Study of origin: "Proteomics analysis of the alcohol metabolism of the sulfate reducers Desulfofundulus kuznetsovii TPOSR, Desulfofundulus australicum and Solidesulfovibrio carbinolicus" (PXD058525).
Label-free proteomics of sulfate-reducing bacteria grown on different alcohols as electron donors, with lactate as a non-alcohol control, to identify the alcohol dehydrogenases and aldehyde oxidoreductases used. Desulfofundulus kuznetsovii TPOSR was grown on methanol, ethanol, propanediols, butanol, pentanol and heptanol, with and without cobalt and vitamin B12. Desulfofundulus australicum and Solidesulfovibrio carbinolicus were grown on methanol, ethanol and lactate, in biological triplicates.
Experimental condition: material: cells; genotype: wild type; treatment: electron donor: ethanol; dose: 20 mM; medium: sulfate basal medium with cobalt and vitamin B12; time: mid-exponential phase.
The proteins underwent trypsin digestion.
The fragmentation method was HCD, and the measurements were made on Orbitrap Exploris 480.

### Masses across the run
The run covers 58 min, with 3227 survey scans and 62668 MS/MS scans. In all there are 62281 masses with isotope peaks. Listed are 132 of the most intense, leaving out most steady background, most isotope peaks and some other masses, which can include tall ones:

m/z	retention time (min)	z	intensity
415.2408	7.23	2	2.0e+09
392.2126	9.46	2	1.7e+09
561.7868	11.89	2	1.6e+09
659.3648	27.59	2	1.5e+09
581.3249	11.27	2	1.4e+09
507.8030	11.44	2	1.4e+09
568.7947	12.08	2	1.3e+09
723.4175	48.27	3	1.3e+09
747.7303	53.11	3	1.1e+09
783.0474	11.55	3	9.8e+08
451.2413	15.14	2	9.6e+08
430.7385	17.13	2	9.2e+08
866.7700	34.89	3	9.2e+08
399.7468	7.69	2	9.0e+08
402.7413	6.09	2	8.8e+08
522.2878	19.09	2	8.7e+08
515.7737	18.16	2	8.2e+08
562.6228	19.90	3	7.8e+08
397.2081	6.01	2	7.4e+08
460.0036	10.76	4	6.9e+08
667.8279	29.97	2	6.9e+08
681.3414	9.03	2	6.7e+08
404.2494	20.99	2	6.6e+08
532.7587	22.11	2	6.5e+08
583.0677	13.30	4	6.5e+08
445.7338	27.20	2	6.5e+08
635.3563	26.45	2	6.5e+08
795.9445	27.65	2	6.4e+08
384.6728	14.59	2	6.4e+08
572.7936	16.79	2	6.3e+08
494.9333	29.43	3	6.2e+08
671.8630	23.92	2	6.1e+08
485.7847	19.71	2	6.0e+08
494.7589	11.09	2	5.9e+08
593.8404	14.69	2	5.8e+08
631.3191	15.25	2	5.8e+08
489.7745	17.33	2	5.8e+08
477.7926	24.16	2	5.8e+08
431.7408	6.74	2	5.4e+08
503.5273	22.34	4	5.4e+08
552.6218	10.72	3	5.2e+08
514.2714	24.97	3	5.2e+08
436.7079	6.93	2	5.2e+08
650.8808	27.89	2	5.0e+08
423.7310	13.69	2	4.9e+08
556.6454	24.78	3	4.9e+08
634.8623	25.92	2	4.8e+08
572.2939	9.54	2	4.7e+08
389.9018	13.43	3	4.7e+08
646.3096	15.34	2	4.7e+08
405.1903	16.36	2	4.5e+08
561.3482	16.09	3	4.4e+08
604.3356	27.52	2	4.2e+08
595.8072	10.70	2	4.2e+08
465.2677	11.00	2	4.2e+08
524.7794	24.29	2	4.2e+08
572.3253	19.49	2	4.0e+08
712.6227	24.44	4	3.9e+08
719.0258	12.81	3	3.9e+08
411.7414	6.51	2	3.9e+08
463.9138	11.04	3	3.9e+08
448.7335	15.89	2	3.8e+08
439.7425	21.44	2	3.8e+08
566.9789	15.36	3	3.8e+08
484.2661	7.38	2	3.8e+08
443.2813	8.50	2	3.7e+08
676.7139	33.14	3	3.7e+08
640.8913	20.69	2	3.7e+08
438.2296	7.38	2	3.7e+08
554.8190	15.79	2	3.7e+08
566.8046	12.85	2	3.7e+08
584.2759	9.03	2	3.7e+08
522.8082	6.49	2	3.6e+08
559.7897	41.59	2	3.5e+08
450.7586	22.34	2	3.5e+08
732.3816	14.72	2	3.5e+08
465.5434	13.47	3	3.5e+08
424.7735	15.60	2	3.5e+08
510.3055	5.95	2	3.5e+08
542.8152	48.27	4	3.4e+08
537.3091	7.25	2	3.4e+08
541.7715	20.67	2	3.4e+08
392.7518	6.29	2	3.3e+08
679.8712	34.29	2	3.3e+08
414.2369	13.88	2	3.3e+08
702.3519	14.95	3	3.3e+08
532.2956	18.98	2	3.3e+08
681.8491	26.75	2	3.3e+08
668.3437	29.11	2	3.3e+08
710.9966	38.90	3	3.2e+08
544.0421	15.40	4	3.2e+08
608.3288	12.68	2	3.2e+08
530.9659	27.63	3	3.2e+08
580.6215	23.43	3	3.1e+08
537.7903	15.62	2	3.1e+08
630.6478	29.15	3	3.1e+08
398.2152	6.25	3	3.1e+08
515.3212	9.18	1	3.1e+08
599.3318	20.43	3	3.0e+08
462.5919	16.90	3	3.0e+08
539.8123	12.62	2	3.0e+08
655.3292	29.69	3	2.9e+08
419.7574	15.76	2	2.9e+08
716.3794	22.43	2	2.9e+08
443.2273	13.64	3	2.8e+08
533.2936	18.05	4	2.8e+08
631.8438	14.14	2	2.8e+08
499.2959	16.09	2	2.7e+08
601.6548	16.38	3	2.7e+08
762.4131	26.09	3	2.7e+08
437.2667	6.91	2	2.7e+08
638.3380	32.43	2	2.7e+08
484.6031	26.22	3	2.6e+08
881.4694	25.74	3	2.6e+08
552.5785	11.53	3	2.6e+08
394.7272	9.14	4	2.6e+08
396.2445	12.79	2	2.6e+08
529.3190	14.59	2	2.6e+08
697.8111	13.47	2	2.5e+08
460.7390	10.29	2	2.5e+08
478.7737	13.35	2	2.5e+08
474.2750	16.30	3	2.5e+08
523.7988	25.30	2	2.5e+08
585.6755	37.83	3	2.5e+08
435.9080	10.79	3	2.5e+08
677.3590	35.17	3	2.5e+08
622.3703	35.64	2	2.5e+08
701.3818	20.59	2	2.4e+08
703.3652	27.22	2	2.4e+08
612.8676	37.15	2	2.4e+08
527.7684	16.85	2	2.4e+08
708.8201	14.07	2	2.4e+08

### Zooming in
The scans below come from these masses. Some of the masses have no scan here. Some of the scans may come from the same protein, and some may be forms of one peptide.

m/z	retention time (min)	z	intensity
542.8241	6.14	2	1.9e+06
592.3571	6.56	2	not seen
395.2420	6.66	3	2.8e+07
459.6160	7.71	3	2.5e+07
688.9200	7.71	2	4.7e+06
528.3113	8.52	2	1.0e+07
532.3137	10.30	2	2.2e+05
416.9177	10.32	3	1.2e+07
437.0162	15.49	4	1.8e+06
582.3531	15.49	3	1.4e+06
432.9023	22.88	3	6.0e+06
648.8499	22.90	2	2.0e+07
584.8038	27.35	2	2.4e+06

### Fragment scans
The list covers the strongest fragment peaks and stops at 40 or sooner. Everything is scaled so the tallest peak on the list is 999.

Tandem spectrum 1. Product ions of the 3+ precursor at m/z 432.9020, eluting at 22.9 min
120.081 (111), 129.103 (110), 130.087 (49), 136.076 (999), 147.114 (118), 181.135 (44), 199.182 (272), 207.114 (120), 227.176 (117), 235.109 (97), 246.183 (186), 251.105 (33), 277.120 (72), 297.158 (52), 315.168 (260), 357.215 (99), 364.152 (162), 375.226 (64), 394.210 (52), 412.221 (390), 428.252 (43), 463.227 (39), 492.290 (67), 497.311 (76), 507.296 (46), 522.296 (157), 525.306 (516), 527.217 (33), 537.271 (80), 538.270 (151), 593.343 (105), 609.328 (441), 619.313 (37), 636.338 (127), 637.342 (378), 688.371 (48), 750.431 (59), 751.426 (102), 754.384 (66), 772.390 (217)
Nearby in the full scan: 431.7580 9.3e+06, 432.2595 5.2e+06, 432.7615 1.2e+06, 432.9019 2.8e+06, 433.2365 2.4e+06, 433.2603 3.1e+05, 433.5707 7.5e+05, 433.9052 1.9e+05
Sequence: KGEPLYSFEVK
Match confidence: 0.99
Alternative assignments: none
Source protein: Membrane fusion protein biotin-lipoyl like domain-containing protein (C3Y92_05345, A0A4P6HI28, Solidesulfovibrio carbinolicus)
Identified fragments:
120.081: imm(F)
129.103: y1-H2O
130.087: y1-NH3
136.076: imm(Y)
147.114: y1
207.114: internal SF-CO
235.109: internal SF
246.183: y2
251.105: internal YS
277.120: internal FE
297.158: b3-H2O
315.168: b3
357.215: y3-H2O
364.152: internal SFE
375.226: y3
394.210: b4-H2O
412.221: b4
497.311: a5
507.296: b5-H2O
522.296: y4
525.306: b5
527.217: internal YSFE
609.328: y5
688.371: b6
754.384: y6-H2O
772.390: y6

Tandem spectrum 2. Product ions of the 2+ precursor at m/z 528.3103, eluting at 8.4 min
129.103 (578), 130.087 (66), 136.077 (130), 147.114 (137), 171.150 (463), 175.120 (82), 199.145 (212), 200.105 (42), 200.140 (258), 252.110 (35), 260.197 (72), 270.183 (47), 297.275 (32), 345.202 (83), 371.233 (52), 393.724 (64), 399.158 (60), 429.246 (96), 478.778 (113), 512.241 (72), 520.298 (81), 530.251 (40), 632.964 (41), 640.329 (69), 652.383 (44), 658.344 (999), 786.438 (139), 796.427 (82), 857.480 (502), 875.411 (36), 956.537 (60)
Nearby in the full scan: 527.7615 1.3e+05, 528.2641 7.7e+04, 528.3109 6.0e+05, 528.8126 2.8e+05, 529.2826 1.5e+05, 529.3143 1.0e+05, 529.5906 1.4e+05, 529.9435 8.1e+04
Sequence: VVAKPGDELK
Match confidence: 0.99
Alternative assignments: none
Source protein: Membrane fusion protein biotin-lipoyl like domain-containing protein (C3Y92_05345, A0A4P6HI28, Solidesulfovibrio carbinolicus)
Identified fragments:
129.103: y1-H2O
130.087: y1-NH3
147.114: y1
171.150: a2
199.145: b2
200.140: internal AK
260.197: y2
270.183: b3
371.233: y3-H2O
393.724: y7++
429.246: y8++
478.778: y9++
512.241: internal PGDEL
640.329: y6-H2O
658.344: y6
786.438: y7
796.427: b8
857.480: y8
956.537: y9

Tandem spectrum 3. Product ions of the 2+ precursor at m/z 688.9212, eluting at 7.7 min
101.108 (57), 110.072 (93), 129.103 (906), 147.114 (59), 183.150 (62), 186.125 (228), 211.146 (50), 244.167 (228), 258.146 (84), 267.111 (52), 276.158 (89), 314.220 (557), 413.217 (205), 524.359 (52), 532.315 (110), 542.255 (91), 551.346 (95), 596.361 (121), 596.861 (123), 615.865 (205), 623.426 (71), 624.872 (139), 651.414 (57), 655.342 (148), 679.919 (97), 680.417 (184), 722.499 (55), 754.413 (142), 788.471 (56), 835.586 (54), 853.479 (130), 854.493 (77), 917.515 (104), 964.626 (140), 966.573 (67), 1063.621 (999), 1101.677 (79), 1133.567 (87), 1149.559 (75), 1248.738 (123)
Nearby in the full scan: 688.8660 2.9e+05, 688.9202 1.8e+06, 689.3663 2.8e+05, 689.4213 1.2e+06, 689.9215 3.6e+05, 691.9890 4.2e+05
Sequence: KGKPIVVLEHEK
Match confidence: 0.99
Alternative assignments: none
Source protein: Membrane fusion protein biotin-lipoyl like domain-containing protein (C3Y92_05345, A0A4P6HI28, Solidesulfovibrio carbinolicus)
Identified fragments:
101.108: a1
110.072: imm(H)
129.103: y1-H2O
147.114: y1
183.150: internal PI-CO
186.125: b2
211.146: internal PI
258.146: y2-H2O
267.111: internal EH
276.158: y2
314.220: b3
413.217: y3
524.359: b5
532.315: y9++
542.255: y4
551.346: b10++
596.361: y10++
596.861: y10++ isotope
615.865: b11++
623.426: b6
624.872: y11++
651.414: internal PIVVLE
655.342: y5
679.919: parent-H2O++
680.417: parent-NH3++
722.499: b7
754.413: y6
835.586: b8
853.479: y7
964.626: b9
966.573: y8
1063.621: y9
1101.677: b10
1248.738: y11

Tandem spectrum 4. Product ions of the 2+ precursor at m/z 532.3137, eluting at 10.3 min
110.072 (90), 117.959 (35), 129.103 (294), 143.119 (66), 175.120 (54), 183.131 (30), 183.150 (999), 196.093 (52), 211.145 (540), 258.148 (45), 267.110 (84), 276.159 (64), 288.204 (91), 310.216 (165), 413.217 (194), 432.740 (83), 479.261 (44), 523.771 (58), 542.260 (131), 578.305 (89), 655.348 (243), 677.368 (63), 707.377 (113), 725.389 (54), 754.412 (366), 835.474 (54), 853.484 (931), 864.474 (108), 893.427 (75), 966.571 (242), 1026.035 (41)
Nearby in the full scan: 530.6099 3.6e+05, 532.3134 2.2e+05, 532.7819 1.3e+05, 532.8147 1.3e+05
Relative to scan 3, this peptide measures about 313.21 Da lighter. The peaks in common include that scan's y2, y3, y4, y5, y6, y7 and y8. Moved by the same mass: that scan's b5 to 211.145 (b2 here), b6 to 310.216 (b3 here).
Sequence: PIVVLEHEK
Match confidence: 0.99
Alternative assignments: none
Source protein: Membrane fusion protein biotin-lipoyl like domain-containing protein (C3Y92_05345, A0A4P6HI28, Solidesulfovibrio carbinolicus)
Identified fragments:
110.072: imm(H)
129.103: y1-H2O
183.150: a2
211.145: b2
258.148: y2-H2O
267.110: internal EH
276.159: y2
310.216: b3
413.217: y3
479.261: internal VLEH
542.260: y4
655.348: y5
754.412: y6
835.474: y7-H2O
853.484: y7
966.571: y8

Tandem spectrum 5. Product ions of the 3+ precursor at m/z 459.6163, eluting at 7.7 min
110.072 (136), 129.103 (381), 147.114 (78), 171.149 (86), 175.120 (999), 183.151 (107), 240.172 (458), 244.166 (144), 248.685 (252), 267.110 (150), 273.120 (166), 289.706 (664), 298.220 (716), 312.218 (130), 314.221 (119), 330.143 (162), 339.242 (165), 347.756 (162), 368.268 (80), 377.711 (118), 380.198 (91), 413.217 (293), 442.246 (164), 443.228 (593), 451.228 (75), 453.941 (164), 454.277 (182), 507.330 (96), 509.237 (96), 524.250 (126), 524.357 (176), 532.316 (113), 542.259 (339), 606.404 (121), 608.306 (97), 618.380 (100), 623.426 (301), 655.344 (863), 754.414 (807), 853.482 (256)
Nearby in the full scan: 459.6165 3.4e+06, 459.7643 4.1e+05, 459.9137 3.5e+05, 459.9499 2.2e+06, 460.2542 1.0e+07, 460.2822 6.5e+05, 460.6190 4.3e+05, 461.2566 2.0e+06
The same neutral mass as scan 3, at another charge and at about the same time. Shared peaks include that scan's b6, y1, y3, y4, y5, y6, y7 and y9++.
Sequence: KGKPIVVLEHEK
Match confidence: 0.99
Alternative assignments: none
Source protein: Membrane fusion protein biotin-lipoyl like domain-containing protein (C3Y92_05345, A0A4P6HI28, Solidesulfovibrio carbinolicus)
Identified fragments:
110.072: imm(H)
129.103: y1-H2O
147.114: y1
267.110: internal EH
312.218: b6++
314.221: b3
339.242: internal KPI
377.711: y6++
380.198: internal LEH
413.217: y3
453.941: parent-NH3+++
454.277: parent-NH3+++ isotope
507.330: b5-NH3
509.237: internal LEHE
524.250: y4-H2O
524.357: b5
532.316: y9++
542.259: y4
606.404: b6-NH3
623.426: b6
655.344: y5
754.414: y6
853.482: y7

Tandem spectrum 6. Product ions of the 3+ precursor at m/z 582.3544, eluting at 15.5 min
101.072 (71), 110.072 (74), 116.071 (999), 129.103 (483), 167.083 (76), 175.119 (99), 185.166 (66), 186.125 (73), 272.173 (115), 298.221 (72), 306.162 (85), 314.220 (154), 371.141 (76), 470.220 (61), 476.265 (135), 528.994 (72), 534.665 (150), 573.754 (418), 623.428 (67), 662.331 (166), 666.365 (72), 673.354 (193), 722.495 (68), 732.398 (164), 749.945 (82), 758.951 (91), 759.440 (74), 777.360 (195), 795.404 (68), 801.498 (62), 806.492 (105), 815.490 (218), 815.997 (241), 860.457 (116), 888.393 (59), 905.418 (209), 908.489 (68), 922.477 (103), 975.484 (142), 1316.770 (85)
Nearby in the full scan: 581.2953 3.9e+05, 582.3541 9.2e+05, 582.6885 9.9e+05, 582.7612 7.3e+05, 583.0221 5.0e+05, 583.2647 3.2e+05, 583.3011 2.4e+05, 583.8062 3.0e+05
Against scan 3, this peptide measures about 368.21 Da heavier. Recurring here: that scan's b2, b3, b6 and b7.
Sequence: KGKPIVVLEHEKGTLP
Match confidence: 0.90
Alternative assignments: none
Source protein: Membrane fusion protein biotin-lipoyl like domain-containing protein (C3Y92_05345, A0A4P6HI28, Solidesulfovibrio carbinolicus)
Identified fragments:
110.072: imm(H)
116.071: y1
186.125: b2
314.220: b3
623.428: b6
722.495: b7
749.945: b14-H2O++
758.951: b14++
806.492: b15-H2O++
815.490: b15++
815.997: b15++ isotope
1316.770: y12-H2O
Another precursor seems to contribute: QMQDGEGFPR, charge 2, m/z 582.76; its peaks: y1 175.119, y2 272.173, y4 476.265, y6 662.331, y7 777.360, y8 905.418

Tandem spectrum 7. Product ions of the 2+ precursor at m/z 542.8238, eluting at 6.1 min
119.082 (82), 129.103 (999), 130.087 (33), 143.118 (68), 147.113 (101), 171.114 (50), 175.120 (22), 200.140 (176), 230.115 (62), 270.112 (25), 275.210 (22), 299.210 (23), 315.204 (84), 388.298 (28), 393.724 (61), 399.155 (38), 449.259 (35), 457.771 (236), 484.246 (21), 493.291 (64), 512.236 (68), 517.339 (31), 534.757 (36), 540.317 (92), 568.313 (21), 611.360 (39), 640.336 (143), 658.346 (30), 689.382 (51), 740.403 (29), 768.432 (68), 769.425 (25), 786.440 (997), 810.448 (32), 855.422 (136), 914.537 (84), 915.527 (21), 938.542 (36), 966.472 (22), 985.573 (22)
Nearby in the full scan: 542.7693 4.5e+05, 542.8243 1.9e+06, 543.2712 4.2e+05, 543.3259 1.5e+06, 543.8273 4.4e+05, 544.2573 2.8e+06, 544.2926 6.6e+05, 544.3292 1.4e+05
Sequence: VAKPGDELKK
Match confidence: 0.99
Alternative assignments: none
Source protein: Membrane fusion protein biotin-lipoyl like domain-containing protein (C3Y92_05345, A0A4P6HI28, Solidesulfovibrio carbinolicus)
Identified fragments:
129.103: y1-H2O
130.087: y1-NH3
143.118: a2
147.113: y1
171.114: b2
200.140: internal AK
270.112: internal PGD
275.210: y2
299.210: b3
388.298: y3
393.724: y7++
399.155: internal PGDE
449.259: y8-NH3++
457.771: y8++
493.291: y9++
512.236: internal PGDEL
517.339: y4
540.317: a6
568.313: b6
640.336: internal PGDELK
689.382: y6
768.432: y7-H2O
786.440: y7
810.448: b8
914.537: y8
938.542: b9
985.573: y9

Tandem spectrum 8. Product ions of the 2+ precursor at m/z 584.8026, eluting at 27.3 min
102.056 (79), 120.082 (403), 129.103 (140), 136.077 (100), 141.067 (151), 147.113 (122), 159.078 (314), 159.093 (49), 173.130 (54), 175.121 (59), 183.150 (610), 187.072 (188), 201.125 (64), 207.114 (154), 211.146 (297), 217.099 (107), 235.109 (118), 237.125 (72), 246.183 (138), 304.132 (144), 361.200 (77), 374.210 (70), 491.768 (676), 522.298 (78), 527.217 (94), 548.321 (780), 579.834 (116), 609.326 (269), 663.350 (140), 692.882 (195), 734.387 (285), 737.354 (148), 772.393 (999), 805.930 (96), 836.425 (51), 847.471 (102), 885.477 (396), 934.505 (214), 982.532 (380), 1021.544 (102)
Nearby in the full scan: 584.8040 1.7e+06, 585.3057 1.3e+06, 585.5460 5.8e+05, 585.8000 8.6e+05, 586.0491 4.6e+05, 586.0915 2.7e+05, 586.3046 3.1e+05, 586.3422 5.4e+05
Compared with scan 1, the neutral mass is about 128.09 Da lighter. Recurring here: that scan's y1, y2, y4, y5 and y6. Moved by the same mass: scan 1's b3 to 187.072 (b2 here).
Sequence: GEPLYSFEVK
Match confidence: 0.99
Alternative assignments: none
Source protein: Membrane fusion protein biotin-lipoyl like domain-containing protein (C3Y92_05345, A0A4P6HI28, Solidesulfovibrio carbinolicus)
Identified fragments:
102.056: imm(E)
120.082: imm(F)
129.103: y1-H2O
136.077: imm(Y)
147.113: y1
159.078: a2
183.150: internal PL-CO
187.072: b2
207.114: internal SF-CO
211.146: internal PL
217.099: internal SF-H2O
235.109: internal SF
246.183: y2
374.210: internal PLY
491.768: y8++
522.298: y4
527.217: internal YSFE
609.326: y5
737.354: internal PLYSFE
772.393: y6
885.477: y7
982.532: y8

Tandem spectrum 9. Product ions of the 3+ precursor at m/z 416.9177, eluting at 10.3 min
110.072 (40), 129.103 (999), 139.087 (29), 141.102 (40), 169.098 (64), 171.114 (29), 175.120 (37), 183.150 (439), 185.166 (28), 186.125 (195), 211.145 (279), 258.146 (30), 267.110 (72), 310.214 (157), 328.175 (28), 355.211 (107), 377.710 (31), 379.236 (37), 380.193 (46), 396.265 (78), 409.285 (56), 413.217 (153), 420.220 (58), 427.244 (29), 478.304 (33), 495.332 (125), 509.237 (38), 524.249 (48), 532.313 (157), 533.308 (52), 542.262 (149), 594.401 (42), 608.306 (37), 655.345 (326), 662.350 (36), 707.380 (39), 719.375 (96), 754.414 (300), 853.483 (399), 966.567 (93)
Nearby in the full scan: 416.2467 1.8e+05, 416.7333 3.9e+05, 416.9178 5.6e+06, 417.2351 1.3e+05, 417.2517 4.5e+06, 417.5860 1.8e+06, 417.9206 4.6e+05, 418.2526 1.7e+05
Compared with scan 5, the neutral mass is about 128.10 Da lighter. Shared peaks include that scan's y3, y4, y5, y6, y6++, y7 and y9++. Shifted by that mass: scan 5's b3 to 186.125 (b2 here), b5 to 396.265 (b4 here), b6 to 495.332 (b5 here).
Sequence: GKPIVVLEHEK
Match confidence: 0.99
Alternative assignments: none
Source protein: Membrane fusion protein biotin-lipoyl like domain-containing protein (C3Y92_05345, A0A4P6HI28, Solidesulfovibrio carbinolicus)
Identified fragments:
110.072: imm(H)
129.103: y1-H2O
169.098: b2-NH3
183.150: internal PI-CO
186.125: b2
211.145: internal PI
258.146: y2-H2O
267.110: internal EH
310.214: internal PIV
328.175: y5++
355.211: y9+++
377.710: y6++
379.236: b4-NH3
380.193: internal LEH
396.265: b4
409.285: internal PIVV
413.217: y3
427.244: y7++
478.304: b5-NH3
495.332: b5
509.237: internal LEHE
524.249: y4-H2O
532.313: y9++
542.262: y4
594.401: b6
655.345: y5
754.414: y6
853.483: y7
966.567: y8
Another precursor seems to contribute: LGELASSR, charge 2, m/z 416.73; its peaks: b2 171.114, y1 175.120, y4 420.220, y5 533.308, y6 662.350, y7 719.375

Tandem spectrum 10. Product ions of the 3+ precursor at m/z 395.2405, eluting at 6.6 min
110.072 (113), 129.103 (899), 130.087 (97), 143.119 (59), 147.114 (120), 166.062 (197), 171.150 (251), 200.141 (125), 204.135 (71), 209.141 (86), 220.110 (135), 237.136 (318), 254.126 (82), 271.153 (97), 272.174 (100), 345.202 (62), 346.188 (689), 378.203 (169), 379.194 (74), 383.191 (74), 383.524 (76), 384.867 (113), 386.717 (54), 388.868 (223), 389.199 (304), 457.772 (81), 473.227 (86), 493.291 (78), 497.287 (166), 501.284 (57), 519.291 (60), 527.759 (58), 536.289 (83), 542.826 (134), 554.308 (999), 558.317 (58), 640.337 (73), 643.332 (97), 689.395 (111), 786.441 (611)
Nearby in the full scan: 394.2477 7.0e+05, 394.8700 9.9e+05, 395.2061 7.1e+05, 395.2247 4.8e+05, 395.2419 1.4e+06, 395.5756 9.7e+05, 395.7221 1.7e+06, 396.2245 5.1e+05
Against scan 7, this peptide measures about 99.07 Da heavier. Recurring here: scan 7's y1, y7, y8++ and y9++.
Sequence: VVAKPGDELKK
Match confidence: 0.99
Alternative assignments: none
Source protein: Membrane fusion protein biotin-lipoyl like domain-containing protein (C3Y92_05345, A0A4P6HI28, Solidesulfovibrio carbinolicus)
Identified fragments:
129.103: y1-H2O
130.087: y1-NH3
147.114: y1
171.150: a2
457.772: y8++
493.291: y9++
542.826: y10++
640.337: internal PGDELK
786.441: y7

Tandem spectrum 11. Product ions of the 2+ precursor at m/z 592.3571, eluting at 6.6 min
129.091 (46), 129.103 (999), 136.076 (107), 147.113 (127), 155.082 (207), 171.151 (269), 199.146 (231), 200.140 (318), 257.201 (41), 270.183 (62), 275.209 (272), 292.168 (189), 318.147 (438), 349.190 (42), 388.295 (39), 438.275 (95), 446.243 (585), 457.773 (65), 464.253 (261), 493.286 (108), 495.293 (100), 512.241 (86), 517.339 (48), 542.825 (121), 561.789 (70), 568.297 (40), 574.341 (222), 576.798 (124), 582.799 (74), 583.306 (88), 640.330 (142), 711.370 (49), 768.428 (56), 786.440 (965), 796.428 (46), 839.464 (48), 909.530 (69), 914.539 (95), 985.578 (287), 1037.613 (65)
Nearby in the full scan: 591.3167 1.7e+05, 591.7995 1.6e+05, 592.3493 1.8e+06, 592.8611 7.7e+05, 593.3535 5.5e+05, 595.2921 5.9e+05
Same neutral mass as scan 10, in a different charge state and at about the same time. The peaks in common include scan 10's y1, y7, y8++, y9++ and y10++.
Sequence: VVAKPGDELKK
Match confidence: 0.99
Alternative assignments: none
Source protein: Membrane fusion protein biotin-lipoyl like domain-containing protein (C3Y92_05345, A0A4P6HI28, Solidesulfovibrio carbinolicus)
Identified fragments:
129.103: y1-H2O
147.113: y1
155.082: internal PG
171.151: a2
199.146: b2
200.140: internal AK
257.201: y2-H2O
270.183: b3
275.209: y2
388.295: y3
457.773: y8++
493.286: y9++
512.241: internal PGDEL
517.339: y4
542.825: y10++
768.428: y7-H2O
786.440: y7
796.428: b8
914.539: y8
985.578: y9
1037.613: b10

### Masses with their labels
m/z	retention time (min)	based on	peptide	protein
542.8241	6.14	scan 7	VAKPGDELKK	Membrane fusion protein biotin-lipoyl like domain-containing protein (A0A4P6HI28)
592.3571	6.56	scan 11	VVAKPGDELKK	Membrane fusion protein biotin-lipoyl like domain-containing protein (A0A4P6HI28)
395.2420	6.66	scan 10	VVAKPGDELKK	Membrane fusion protein biotin-lipoyl like domain-containing protein (A0A4P6HI28)
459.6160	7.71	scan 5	KGKPIVVLEHEK	Membrane fusion protein biotin-lipoyl like domain-containing protein (A0A4P6HI28)
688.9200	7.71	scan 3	KGKPIVVLEHEK	Membrane fusion protein biotin-lipoyl like domain-containing protein (A0A4P6HI28)
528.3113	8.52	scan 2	VVAKPGDELK	Membrane fusion protein biotin-lipoyl like domain-containing protein (A0A4P6HI28)
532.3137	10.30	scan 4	PIVVLEHEK	Membrane fusion protein biotin-lipoyl like domain-containing protein (A0A4P6HI28)
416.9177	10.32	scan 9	GKPIVVLEHEK	Membrane fusion protein biotin-lipoyl like domain-containing protein (A0A4P6HI28)
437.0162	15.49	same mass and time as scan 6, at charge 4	KGKPIVVLEHEKGTLP	Membrane fusion protein biotin-lipoyl like domain-containing protein (A0A4P6HI28)
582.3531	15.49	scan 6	KGKPIVVLEHEKGTLP	Membrane fusion protein biotin-lipoyl like domain-containing protein (A0A4P6HI28)
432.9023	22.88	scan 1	KGEPLYSFEVK	Membrane fusion protein biotin-lipoyl like domain-containing protein (A0A4P6HI28)
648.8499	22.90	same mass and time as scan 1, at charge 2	KGEPLYSFEVK	Membrane fusion protein biotin-lipoyl like domain-containing protein (A0A4P6HI28)
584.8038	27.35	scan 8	GEPLYSFEVK	Membrane fusion protein biotin-lipoyl like domain-containing protein (A0A4P6HI28)

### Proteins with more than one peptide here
- Scans 1, 2, 3, 4, 5, 6, 7, 8, 9, 10 and 11: 9 peptides of Membrane fusion protein biotin-lipoyl like domain-containing protein (C3Y92_05345, A0A4P6HI28, Solidesulfovibrio carbinolicus). These scans cover residues 69-79 and 108-133 of its 133 residues.